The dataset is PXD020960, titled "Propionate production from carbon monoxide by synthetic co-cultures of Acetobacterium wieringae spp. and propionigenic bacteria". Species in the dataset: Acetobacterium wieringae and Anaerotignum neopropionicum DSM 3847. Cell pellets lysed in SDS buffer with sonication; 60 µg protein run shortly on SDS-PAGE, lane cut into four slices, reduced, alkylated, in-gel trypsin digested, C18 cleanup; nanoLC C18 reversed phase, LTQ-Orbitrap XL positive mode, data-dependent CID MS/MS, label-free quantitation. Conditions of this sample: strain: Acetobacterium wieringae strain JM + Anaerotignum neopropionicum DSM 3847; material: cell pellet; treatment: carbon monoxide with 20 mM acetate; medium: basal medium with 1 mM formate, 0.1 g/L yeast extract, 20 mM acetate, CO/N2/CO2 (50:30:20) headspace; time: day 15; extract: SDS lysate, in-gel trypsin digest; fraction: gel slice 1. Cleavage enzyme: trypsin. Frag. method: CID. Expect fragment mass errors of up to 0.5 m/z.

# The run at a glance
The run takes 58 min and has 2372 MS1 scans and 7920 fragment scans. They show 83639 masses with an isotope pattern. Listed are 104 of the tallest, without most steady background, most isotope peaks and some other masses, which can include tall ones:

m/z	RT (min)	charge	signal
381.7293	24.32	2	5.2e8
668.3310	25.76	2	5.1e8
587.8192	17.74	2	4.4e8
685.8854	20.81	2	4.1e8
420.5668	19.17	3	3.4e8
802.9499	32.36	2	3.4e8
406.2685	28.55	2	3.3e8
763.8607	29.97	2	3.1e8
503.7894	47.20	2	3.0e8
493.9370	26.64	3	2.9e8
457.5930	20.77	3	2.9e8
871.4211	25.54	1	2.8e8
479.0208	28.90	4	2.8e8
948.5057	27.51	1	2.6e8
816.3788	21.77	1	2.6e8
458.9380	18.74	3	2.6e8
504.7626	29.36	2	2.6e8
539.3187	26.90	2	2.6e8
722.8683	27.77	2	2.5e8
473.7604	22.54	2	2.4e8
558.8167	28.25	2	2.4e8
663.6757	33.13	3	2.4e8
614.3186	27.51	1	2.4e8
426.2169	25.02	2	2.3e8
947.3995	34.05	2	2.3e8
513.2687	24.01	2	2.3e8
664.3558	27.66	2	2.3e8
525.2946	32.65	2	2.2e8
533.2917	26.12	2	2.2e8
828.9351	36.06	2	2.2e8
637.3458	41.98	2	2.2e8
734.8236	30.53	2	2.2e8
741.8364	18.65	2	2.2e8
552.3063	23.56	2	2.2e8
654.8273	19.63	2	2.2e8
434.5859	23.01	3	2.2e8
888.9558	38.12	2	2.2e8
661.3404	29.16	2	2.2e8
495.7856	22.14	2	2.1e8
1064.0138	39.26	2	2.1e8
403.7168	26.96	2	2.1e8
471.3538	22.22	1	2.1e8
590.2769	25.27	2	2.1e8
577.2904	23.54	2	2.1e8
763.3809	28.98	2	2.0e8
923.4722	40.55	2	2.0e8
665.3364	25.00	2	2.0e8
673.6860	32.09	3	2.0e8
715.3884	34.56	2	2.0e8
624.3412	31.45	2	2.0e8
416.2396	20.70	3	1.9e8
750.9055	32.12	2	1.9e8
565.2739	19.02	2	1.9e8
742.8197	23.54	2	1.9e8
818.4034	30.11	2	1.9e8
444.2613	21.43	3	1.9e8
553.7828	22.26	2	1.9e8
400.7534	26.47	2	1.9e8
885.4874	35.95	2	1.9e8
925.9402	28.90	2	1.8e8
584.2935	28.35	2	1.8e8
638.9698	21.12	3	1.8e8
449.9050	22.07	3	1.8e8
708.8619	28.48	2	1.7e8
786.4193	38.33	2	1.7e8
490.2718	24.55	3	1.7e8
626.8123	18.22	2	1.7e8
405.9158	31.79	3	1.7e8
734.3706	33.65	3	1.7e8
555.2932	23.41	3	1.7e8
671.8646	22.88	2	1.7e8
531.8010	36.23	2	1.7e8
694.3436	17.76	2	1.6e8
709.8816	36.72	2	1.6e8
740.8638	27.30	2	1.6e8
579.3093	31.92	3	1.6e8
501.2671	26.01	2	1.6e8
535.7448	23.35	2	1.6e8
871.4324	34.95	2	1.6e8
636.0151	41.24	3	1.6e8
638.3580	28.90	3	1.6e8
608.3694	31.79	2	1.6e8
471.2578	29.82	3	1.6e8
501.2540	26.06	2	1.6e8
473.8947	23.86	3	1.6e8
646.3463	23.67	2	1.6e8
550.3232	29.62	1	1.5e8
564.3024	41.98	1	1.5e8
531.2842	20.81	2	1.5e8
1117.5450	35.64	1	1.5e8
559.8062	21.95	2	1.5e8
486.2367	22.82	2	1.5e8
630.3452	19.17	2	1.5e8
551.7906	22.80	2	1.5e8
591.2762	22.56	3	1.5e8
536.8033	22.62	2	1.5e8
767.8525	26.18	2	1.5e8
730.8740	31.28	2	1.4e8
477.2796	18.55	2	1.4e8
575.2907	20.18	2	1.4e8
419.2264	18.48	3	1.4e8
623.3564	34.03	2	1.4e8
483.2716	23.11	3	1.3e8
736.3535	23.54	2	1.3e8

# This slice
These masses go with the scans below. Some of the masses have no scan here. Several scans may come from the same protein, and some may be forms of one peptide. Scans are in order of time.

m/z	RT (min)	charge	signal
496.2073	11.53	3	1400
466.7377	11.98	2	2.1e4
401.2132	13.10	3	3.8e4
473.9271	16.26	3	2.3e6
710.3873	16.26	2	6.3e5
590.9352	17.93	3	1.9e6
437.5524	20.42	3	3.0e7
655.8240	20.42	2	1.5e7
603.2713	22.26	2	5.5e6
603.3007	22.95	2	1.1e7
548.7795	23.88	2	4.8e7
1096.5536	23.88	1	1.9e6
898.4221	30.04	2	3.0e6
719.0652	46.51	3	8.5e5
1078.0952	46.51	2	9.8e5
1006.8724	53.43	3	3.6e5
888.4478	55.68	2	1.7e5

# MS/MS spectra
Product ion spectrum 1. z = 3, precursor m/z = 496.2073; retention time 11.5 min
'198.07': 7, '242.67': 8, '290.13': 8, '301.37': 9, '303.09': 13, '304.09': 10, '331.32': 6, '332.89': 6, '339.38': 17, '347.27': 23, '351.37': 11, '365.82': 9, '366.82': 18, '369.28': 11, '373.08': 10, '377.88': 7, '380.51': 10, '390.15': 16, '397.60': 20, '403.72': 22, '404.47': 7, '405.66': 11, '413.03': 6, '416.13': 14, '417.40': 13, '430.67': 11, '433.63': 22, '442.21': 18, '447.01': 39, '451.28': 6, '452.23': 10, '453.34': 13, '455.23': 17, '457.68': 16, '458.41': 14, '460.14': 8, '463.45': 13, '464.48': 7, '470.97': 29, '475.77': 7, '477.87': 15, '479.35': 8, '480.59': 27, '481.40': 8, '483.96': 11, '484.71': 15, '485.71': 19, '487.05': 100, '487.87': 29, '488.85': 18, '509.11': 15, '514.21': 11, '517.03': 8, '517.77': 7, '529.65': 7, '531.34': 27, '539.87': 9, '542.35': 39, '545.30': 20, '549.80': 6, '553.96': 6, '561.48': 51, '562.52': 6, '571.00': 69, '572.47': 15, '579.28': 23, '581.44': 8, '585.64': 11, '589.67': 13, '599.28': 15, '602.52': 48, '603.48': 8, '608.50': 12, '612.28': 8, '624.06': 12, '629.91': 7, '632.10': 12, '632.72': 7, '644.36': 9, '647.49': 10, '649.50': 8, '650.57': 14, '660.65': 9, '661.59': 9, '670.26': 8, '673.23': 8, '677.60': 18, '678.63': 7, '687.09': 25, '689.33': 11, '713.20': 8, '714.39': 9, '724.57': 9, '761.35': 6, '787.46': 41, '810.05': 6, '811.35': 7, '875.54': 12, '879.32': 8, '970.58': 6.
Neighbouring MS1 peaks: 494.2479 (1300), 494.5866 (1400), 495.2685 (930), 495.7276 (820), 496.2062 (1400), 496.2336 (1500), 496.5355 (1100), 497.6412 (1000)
First choice: AHDENNEC[Carbamidomethyl]GIGDR - 55%; or anything else - 45%
Protein: Small ribosomal subunit protein uS17 (rpsQ, A0A136WCU1, Anaerotignum neopropionicum), if the peptide is right
Ions assigned: b10^2+ = 571.00; y3 = 347.27; y7^2+ = 403.72; b8^2+ = 485.71; y4-H2O = 442.21; y6^2+ = 339.38; b11^2+ = 599.28; b9^2+ = 514.21; b7^2+ = 405.66; y2 = 290.13; y4 = 460.14; y9^2+ = 517.77

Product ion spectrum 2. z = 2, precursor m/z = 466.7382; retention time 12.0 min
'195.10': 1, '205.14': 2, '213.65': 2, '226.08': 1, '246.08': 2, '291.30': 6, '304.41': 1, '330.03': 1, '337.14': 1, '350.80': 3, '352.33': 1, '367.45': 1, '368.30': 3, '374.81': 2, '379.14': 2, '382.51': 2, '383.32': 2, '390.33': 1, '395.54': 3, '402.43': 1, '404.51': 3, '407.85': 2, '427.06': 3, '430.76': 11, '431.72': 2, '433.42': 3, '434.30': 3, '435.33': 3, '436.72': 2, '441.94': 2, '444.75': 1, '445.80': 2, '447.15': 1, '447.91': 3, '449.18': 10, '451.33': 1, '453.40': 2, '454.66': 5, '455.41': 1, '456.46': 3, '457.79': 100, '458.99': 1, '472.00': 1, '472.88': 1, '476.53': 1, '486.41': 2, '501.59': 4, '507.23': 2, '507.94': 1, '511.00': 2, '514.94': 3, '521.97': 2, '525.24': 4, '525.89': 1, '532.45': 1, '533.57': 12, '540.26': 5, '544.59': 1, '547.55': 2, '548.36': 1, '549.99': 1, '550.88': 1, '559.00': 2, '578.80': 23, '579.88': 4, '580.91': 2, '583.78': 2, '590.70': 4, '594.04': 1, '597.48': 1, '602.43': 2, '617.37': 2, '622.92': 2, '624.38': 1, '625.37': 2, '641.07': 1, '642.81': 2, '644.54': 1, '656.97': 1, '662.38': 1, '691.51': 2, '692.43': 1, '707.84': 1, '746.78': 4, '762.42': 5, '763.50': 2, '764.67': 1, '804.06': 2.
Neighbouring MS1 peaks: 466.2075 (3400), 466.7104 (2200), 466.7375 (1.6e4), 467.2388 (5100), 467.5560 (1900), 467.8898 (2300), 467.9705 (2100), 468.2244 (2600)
First choice: QAAEELGSK - 60%; or anything else - 40%
Protein: Allantoate amidohydrolase (pucF_2, A0A136WDA4, Anaerotignum neopropionicum), if the peptide is right
Ions assigned: p-H2O^2+ = 457.79; y5 = 533.57; y3 = 291.30; y4 = 404.51; b4-NH3 = 383.32

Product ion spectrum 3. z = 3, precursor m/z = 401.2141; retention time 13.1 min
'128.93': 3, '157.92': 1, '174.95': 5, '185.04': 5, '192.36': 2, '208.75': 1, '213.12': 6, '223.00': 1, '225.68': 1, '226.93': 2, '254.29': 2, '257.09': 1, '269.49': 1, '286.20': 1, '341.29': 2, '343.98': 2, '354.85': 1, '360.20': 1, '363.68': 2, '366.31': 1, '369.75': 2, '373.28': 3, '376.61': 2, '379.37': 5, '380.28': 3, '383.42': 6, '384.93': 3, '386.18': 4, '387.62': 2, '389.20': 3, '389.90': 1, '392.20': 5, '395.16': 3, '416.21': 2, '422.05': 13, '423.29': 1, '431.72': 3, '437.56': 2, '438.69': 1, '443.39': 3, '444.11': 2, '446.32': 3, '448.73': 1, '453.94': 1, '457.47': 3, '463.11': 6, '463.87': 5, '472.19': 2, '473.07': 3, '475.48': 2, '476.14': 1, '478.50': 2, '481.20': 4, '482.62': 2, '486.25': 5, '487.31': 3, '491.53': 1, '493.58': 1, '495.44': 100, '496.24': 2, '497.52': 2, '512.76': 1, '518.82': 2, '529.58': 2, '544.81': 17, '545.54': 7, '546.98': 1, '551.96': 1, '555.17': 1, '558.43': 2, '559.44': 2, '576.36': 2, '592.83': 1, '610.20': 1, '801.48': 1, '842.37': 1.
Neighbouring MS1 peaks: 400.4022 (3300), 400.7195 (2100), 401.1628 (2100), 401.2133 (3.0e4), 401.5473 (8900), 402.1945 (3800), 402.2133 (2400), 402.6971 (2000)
First choice: IVM[Oxidation]ASHVDSVK - 98%
Protein: Allantoate amidohydrolase (pucF_2, A0A136WDA4, Anaerotignum neopropionicum)
Ions assigned: y9^2+ = 495.44; y10^2+ = 544.81; y8^2+ = 422.05; b2 = 213.12; y7^2+ = 386.18

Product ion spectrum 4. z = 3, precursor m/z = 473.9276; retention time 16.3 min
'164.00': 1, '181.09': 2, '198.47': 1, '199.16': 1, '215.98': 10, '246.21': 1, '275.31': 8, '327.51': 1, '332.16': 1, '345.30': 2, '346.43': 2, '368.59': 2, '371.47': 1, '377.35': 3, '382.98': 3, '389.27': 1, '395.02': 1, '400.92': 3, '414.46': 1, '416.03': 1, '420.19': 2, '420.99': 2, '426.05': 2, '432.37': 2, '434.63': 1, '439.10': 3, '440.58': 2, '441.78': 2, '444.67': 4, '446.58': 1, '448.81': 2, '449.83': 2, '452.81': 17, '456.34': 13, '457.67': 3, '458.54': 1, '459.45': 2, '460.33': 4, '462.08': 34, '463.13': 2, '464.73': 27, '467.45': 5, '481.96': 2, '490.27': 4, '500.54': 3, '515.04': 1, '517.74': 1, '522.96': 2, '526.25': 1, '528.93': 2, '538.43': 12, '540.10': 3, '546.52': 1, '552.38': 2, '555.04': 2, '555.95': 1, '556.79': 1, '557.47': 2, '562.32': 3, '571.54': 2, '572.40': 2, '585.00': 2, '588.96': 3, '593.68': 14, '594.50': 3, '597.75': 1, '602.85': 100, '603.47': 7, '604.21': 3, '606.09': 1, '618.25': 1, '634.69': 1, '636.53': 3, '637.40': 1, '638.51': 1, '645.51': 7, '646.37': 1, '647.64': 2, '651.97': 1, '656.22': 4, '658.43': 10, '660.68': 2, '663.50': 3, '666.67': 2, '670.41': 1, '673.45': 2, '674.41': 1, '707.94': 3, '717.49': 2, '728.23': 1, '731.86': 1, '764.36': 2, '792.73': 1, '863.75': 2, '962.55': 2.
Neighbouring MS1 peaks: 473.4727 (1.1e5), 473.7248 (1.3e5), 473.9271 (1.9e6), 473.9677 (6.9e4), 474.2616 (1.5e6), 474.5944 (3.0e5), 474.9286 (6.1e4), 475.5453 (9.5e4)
First choice: SQEIVVTTTADKK - 99%
Protein: Phenylalanine--tRNA ligase beta subunit (pheT, A0ABY6HKW3, Acetobacterium wieringae)
Ions assigned: y11^2+ = 602.85; y11-H2O^2+ = 593.68; y10^2+ = 538.43; b2 = 215.98; y2 = 275.31; b6 = 656.22; b5-NH3 = 540.10; y5 = 562.32; y7 = 764.36

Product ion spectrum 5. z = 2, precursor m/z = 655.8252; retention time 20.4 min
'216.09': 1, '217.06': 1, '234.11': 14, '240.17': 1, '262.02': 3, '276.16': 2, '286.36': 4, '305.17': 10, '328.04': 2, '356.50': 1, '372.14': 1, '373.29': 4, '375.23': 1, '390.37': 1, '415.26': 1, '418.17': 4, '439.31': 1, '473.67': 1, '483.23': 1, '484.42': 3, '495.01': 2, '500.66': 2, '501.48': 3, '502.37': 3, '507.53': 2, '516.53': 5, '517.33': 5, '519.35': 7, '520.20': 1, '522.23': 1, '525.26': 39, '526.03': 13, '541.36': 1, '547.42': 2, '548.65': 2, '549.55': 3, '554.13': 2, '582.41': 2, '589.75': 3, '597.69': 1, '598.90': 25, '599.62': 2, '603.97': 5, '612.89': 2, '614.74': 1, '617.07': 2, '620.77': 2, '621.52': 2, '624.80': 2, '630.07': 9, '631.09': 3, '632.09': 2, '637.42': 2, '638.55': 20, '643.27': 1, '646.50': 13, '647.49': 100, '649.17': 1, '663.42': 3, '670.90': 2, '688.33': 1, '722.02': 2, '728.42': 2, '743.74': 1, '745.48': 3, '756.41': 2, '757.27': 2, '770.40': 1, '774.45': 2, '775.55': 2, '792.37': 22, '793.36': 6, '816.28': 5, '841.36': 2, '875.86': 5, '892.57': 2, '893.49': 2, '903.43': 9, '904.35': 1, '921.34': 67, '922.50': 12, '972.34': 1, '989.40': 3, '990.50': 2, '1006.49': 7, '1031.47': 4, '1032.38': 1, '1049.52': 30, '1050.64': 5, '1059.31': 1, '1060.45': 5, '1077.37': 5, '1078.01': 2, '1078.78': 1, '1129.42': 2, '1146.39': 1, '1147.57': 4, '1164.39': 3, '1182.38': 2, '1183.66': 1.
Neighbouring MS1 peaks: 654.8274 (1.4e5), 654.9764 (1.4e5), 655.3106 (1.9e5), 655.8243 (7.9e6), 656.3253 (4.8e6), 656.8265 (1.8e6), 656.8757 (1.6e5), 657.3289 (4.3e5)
First choice: NFKEENMLASK - 99%
Protein: Allantoate amidohydrolase (pucF_2, A0A136WDA4, Anaerotignum neopropionicum)
Ions assigned: y8 = 921.34; y9^2+ = 525.26; y9 = 1049.52; y10^2+ = 598.90; y7 = 792.37; y2 or a2 = 234.11; y8 13C = 922.50; y3 = 305.17; y8-H2O = 903.43; b4 = 519.35; b8 = 1006.49; y7 13C = 793.36; b9 = 1077.37; y9 13C = 1050.64; b9-NH3 = 1060.45; b10-NH3 = 1147.57; y4 = 418.17; y9-H2O = 1031.47; b2 = 262.02; y6 = 663.42; b10 = 1164.39; b8-NH3 = 989.40; b7 = 893.49; y7-H2O = 774.45; b8-NH3 13C = 990.50; y9-H2O 13C = 1032.38; b4 13C = 520.20

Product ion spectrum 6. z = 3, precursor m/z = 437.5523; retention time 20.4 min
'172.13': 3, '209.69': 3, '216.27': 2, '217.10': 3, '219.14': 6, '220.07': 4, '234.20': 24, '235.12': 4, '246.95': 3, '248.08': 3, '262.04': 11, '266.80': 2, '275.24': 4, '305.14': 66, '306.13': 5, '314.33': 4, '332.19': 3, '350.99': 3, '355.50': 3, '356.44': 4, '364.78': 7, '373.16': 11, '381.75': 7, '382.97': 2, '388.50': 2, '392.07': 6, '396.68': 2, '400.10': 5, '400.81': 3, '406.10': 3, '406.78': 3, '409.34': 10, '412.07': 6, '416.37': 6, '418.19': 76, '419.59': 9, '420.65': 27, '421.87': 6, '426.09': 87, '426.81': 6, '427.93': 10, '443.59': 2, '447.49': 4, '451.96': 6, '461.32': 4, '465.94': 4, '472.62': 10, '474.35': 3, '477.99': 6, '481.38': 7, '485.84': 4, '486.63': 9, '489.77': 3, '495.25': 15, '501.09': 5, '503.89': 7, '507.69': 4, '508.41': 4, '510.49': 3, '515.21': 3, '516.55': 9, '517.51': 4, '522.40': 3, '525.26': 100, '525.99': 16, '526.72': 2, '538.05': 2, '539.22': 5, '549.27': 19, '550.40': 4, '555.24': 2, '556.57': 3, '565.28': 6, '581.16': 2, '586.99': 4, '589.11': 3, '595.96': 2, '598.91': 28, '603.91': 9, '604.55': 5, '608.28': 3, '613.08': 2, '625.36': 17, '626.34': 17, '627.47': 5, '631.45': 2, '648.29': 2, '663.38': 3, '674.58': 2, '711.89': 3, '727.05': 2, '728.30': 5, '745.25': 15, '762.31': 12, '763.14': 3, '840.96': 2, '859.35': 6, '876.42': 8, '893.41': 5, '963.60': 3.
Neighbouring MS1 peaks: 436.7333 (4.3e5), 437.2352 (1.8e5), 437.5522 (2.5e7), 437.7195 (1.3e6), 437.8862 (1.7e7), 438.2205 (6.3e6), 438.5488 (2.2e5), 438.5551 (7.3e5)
The same neutral mass as scan 5, in a different charge state and at about the same time. The peaks in common include that scan's b2, b7, y3, y4, y6, y9^2+ and y10^2+.
First choice: NFKEENMLASK - 99%
Protein: Allantoate amidohydrolase (pucF_2, A0A136WDA4, Anaerotignum neopropionicum)
Ions assigned: y9^2+ = 525.26; y4 = 418.19; y3 = 305.14; y10^2+ = 598.91; y2 = 234.20; y5 = 549.27; b6-NH3 = 745.25; b6 = 762.31; b2 = 262.04; b7 = 893.41; y5 13C = 550.40; y6^2+ = 332.19; y6 = 663.38; b6 13C = 763.14; y7^2+ = 396.68; b5 = 648.29

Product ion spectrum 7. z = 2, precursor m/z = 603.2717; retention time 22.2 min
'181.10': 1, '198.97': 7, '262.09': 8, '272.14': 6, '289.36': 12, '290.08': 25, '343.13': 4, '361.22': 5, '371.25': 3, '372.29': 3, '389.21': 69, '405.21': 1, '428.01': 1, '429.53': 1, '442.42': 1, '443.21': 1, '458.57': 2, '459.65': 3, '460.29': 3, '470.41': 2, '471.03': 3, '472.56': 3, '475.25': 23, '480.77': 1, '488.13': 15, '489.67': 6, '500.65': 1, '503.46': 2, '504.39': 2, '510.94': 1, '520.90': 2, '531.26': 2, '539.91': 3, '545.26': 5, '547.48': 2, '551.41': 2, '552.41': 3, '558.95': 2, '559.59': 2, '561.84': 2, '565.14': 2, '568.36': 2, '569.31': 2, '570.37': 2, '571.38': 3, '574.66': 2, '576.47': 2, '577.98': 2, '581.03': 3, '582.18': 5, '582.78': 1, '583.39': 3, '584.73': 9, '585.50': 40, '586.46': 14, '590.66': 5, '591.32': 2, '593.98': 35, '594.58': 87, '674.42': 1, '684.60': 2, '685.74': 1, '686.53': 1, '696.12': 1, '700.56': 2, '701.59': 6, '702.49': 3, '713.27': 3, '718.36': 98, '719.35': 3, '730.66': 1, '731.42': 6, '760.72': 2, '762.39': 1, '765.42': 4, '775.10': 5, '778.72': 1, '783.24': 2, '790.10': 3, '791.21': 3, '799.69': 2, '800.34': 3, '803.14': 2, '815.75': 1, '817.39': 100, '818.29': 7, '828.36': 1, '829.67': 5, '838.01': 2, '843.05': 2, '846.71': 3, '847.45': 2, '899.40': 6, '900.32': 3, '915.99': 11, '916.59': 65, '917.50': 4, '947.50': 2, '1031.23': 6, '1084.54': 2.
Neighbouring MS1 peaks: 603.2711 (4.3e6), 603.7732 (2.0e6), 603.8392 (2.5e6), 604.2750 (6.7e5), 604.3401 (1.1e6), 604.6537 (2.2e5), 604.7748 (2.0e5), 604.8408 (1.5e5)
First choice: C[Carbamidomethyl]EVVDQWNR - 99%
Protein: Allantoate amidohydrolase (pucF_2, A0A136WDA4, Anaerotignum neopropionicum)
Ions assigned: y6 = 817.39; y5 = 718.36; p-H2O^2+ = 594.58; b3 = 389.21; y7 = 916.59; b2 = 290.08; y3 = 475.25; b4 = 488.13; y2 = 289.36; a2 = 262.09; y6 13C = 818.29; b6 = 731.42; a3 = 361.22; b6-H2O = 713.27; y6-NH3 = 800.34; b3-H2O = 371.25; y5 13C = 719.35

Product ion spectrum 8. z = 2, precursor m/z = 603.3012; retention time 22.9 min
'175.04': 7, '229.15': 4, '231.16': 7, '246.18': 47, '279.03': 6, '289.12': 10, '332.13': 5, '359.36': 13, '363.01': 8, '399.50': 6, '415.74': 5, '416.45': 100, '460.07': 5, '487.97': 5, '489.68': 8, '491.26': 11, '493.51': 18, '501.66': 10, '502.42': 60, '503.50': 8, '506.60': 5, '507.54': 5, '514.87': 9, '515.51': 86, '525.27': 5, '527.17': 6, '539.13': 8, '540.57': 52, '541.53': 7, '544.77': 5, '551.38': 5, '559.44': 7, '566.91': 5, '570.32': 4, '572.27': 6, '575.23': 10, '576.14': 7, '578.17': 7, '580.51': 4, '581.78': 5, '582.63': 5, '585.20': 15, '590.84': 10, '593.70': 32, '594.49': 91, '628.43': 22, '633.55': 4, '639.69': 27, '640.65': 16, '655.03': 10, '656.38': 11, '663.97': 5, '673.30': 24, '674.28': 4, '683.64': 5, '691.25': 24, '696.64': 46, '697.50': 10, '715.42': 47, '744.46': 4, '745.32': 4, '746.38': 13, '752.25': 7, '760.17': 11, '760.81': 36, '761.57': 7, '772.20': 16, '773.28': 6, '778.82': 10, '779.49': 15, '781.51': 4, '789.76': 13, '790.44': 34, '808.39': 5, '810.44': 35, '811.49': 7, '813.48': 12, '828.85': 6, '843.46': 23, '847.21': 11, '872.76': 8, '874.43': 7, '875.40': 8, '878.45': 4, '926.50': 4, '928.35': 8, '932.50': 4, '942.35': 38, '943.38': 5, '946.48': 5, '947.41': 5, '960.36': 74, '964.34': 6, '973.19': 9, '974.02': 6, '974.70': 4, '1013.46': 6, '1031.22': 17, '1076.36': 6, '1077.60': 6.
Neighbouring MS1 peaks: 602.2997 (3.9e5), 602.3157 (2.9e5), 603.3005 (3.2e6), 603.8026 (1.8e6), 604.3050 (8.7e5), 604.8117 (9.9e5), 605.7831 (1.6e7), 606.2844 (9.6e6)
First choice: SDC[Carbamidomethyl]QSIVGIAR - 99%
Protein: Phenylalanine--tRNA ligase beta subunit (pheT, A0ABY6HKW3, Acetobacterium wieringae)
Ions assigned: y4 = 416.45; p-H2O^2+ = 594.49; y5 = 515.51; b9 = 960.36; y9^2+ = 502.42; y7 = 715.42; y2 = 246.18; b9-H2O = 942.35; b7 = 790.44; b6-H2O = 673.30; b6 = 691.25; y8 = 843.46; y6 = 628.43; b7-H2O = 772.20; y3 = 359.36; b8 = 847.21; b4 = 491.26; b3 = 363.01; b5 = 578.17; b10-H2O = 1013.46; y2-NH3 = 229.15

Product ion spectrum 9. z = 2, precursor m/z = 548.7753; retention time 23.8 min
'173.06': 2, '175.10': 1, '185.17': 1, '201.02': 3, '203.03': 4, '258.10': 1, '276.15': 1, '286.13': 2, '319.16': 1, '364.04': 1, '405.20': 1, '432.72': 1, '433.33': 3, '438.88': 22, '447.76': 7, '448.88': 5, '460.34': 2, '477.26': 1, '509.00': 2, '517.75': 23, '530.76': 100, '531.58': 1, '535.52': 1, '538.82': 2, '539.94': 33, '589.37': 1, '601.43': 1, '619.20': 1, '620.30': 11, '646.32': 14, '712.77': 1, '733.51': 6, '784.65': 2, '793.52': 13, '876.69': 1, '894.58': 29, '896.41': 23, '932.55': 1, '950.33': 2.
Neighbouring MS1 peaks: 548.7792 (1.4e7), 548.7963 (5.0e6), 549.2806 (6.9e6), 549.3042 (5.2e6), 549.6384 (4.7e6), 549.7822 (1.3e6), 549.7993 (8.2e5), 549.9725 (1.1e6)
First choice: TTTFGEALEK - 90%
Protein: Allantoate amidohydrolase (pucF_2, A0A136WDA4, Anaerotignum neopropionicum)
Ions assigned: p-H2O^2+ = 539.94; y8 = 894.58; y8-H2O^2+ = 438.88; y6 = 646.32; y7 = 793.52; b6-NH3 = 620.30; y8^2+ = 447.76; b2 = 203.03; b4-H2O = 433.33; b9 = 950.33

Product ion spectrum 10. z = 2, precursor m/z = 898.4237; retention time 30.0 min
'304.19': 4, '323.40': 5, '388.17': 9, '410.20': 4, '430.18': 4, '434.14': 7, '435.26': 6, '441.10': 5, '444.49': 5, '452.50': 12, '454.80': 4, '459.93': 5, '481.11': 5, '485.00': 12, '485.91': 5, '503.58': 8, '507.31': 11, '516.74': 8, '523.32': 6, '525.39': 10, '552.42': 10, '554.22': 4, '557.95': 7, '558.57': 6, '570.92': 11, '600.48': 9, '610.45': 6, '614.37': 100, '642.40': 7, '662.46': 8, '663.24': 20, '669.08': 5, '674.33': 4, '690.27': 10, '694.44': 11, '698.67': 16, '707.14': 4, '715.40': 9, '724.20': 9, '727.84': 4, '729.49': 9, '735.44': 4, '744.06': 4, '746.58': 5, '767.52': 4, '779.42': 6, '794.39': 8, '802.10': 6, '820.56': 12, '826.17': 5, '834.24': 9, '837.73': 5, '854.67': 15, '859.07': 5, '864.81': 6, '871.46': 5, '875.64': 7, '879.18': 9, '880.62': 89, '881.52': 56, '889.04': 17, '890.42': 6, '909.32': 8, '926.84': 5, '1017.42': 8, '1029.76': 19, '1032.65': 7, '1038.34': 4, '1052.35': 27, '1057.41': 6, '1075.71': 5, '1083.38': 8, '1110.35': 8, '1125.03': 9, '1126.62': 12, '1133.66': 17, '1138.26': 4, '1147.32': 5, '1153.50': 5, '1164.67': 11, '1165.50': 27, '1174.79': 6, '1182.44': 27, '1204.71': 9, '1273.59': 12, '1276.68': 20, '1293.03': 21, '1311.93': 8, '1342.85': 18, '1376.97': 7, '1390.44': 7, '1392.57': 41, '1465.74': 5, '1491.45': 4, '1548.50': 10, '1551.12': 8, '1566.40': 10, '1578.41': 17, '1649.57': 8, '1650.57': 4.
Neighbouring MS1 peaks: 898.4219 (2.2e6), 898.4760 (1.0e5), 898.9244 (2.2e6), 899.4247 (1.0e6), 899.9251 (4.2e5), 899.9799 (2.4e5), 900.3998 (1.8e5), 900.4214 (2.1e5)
First choice: C[Carbamidomethyl]SGVVC[Carbamidomethyl]NEYLPEGIAK - 99%
Protein: Allantoate amidohydrolase (pucF_2, A0A136WDA4, Anaerotignum neopropionicum)
Ions assigned: y6 = 614.37; y12 = 1392.57; b9-NH3 = 1052.35; b10 = 1182.44; b10-NH3 = 1165.50; b6 = 663.24; y10 = 1133.66; b14 = 1578.41; b5-H2O = 485.00; y14 = 1548.50; y4 = 388.17; b15 = 1649.57; b12-H2O = 1390.44; y8 = 890.42; y13^2+ = 746.58; b5-H2O 13C = 485.91; b13 = 1465.74; b15 13C = 1650.57

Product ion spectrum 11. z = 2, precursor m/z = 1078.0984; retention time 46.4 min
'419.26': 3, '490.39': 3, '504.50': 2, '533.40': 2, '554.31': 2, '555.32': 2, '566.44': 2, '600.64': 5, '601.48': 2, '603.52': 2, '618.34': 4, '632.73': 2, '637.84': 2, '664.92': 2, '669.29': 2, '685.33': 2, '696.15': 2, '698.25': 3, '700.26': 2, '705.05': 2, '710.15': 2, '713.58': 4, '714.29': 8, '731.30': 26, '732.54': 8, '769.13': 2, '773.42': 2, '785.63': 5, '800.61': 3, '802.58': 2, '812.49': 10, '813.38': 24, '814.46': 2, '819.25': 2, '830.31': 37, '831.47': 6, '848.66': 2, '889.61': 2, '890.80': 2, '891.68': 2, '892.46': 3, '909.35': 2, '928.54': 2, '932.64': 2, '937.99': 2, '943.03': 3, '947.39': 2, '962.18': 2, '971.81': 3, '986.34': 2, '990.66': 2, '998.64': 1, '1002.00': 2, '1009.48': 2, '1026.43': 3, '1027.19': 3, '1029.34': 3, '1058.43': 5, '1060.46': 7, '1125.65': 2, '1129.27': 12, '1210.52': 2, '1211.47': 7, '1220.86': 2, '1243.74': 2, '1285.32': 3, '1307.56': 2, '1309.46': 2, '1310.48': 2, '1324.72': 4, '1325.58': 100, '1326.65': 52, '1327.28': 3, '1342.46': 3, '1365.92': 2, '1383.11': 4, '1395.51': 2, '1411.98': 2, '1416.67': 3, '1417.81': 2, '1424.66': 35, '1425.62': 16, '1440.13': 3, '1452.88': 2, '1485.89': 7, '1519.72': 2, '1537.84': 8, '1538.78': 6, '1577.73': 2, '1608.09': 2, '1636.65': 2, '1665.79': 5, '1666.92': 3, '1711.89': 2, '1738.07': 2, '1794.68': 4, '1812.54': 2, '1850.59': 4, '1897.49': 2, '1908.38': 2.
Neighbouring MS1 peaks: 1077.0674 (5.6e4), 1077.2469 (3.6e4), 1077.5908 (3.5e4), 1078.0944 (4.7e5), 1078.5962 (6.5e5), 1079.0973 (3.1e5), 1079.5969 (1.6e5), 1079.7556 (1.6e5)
First choice: NVFEGAIVPVAIDGAVIANGTK - 99%
Protein: Phenylalanine--tRNA ligase beta subunit (pheT, A0ABY6HKW3, Acetobacterium wieringae)
Ions assigned: y14 = 1325.58; y14 13C = 1326.65; y9 or b8 = 830.31; y15 = 1424.66; b7 = 731.30; y9-NH3 or b8-NH3 = 813.38; y15 13C = 1425.62; b7-NH3 = 714.29; y16 = 1537.84; y13-NH3 = 1211.47; y16 13C = 1538.78; y11 = 1058.43; b10 = 1026.43; y7-NH3 = 685.33; b10-NH3 = 1009.48; b9-H2O = 909.35

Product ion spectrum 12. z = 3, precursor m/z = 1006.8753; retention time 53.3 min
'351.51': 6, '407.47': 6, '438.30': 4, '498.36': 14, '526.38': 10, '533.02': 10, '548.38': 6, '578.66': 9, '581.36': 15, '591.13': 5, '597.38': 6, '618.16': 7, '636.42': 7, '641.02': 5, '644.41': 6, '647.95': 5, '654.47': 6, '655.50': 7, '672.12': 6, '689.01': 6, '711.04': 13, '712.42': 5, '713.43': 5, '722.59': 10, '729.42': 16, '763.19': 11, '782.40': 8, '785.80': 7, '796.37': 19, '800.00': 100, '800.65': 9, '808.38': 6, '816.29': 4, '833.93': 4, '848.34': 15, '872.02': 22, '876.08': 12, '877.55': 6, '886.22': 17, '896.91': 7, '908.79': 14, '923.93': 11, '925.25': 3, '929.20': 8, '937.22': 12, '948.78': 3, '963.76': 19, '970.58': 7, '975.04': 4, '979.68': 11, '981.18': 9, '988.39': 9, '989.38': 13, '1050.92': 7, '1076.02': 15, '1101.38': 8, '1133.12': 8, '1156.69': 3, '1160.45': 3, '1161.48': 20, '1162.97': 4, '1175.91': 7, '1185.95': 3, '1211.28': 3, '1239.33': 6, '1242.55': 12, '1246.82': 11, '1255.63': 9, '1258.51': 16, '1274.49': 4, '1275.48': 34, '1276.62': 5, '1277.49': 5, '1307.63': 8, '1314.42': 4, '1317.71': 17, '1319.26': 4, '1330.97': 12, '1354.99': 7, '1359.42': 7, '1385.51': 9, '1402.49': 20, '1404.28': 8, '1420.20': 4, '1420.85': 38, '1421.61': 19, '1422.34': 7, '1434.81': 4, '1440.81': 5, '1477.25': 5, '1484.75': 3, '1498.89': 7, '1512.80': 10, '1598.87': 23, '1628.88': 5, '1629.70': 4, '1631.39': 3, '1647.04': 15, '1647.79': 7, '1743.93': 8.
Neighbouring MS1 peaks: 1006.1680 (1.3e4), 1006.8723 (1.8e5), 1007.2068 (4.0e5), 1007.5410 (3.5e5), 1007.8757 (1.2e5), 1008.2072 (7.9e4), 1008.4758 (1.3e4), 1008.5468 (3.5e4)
First choice: LQGLNTQLPDNLIPLINPLGEENSIM[Oxidation]R - 90%
Protein: Phenylalanine--tRNA ligase beta subunit (pheT, A0ABY6HKW3, Acetobacterium wieringae)
Ions assigned: y14^2+ = 800.00; b13 = 1420.85; y11 = 1275.48; y14 = 1598.87; y10 = 1161.48; y11-NH3 = 1258.51; y19^2+ = 1076.02; y10^2+ = 581.36; a5 = 498.36; b13^2+ = 711.04; b5 = 526.38; y9^2+ = 533.02; b12 = 1307.63; b16 = 1743.93; y5 = 636.42; y11 13C = 1276.62

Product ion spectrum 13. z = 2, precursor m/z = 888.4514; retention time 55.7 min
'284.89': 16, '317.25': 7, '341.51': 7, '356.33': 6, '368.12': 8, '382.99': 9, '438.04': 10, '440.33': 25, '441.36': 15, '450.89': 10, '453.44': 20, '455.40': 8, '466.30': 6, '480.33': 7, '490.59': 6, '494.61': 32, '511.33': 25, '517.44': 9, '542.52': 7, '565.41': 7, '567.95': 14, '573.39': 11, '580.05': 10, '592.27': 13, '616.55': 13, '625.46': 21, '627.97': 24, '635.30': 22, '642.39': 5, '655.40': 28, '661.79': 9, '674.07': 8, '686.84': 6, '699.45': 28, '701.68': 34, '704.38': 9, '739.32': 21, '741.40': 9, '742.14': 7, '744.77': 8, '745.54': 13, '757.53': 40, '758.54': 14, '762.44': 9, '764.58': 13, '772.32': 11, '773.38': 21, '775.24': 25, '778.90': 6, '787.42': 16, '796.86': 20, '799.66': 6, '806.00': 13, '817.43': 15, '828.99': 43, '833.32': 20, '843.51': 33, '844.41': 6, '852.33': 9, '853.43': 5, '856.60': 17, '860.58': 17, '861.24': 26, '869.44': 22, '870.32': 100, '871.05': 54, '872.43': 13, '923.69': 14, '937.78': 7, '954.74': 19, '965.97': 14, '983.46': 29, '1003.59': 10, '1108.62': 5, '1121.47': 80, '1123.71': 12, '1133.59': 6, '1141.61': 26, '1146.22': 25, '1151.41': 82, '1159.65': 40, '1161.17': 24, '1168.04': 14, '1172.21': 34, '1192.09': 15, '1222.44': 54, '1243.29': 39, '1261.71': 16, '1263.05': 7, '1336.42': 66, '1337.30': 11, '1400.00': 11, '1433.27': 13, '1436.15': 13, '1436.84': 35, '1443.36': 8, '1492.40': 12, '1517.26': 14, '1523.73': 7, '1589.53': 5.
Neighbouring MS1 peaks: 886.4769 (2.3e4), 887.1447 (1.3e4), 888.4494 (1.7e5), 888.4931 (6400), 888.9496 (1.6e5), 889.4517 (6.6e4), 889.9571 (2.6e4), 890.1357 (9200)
First choice: NILVGQGYFETLTSSF - 98%
Protein: Phenylalanine--tRNA ligase beta subunit (pheT, A0ABY6HKW3, Acetobacterium wieringae)
Ions assigned: y10 = 1151.41; b10 = 1121.47; y12 = 1336.42; b11 = 1222.44; b13 = 1436.84; y6 = 655.40; b4 = 440.33; b6 = 625.46; y12 13C = 1337.30; b14 = 1523.73; b5-NH3 = 480.33; y10-H2O = 1133.59

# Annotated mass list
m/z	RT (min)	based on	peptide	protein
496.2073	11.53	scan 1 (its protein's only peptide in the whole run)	AHDENNEC[Carbamidomethyl]GIGDR (uncertain)	rpsQ, if the peptide is right (rests on one peptide)
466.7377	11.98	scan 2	QAAEELGSK (uncertain)	Allantoate amidohydrolase (A0A136WDA4), if the peptide is right
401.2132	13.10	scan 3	IVM[Oxidation]ASHVDSVK	Allantoate amidohydrolase (A0A136WDA4)
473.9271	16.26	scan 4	SQEIVVTTTADKK	pheT
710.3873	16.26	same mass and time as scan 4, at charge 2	SQEIVVTTTADKK	pheT
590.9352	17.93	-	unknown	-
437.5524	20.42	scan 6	NFKEENMLASK	Allantoate amidohydrolase (A0A136WDA4)
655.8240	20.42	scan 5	NFKEENMLASK	Allantoate amidohydrolase (A0A136WDA4)
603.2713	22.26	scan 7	C[Carbamidomethyl]EVVDQWNR	Allantoate amidohydrolase (A0A136WDA4)
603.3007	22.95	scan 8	SDC[Carbamidomethyl]QSIVGIAR	pheT
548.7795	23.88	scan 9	TTTFGEALEK	Allantoate amidohydrolase (A0A136WDA4)
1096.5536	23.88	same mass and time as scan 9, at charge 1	TTTFGEALEK	Allantoate amidohydrolase (A0A136WDA4)
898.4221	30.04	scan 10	C[Carbamidomethyl]SGVVC[Carbamidomethyl]NEYLPEGIAK	Allantoate amidohydrolase (A0A136WDA4)
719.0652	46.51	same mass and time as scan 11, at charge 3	NVFEGAIVPVAIDGAVIANGTK	pheT
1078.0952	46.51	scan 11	NVFEGAIVPVAIDGAVIANGTK	pheT
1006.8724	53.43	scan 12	LQGLNTQLPDNLIPLINPLGEENSIM[Oxidation]R	pheT
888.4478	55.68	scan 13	NILVGQGYFETLTSSF	pheT

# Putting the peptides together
- Scans 3, 5, 6, 7, 9 and 10: 5 peptides of Allantoate amidohydrolase (pucF_2, A0A136WDA4, Anaerotignum neopropionicum). These scans cover residues 76-86, 137-163, 169-178 and 327-335 of its 420 residues. Scan 2 may belong here too.
- Scans 4, 8, 11, 12 and 13: 5 peptides of Phenylalanine--tRNA ligase beta subunit (pheT, A0ABY6HKW3, Acetobacterium wieringae). These scans cover residues 82-103, 172-182, 281-293, 507-522 and 528-554 of its 793 residues.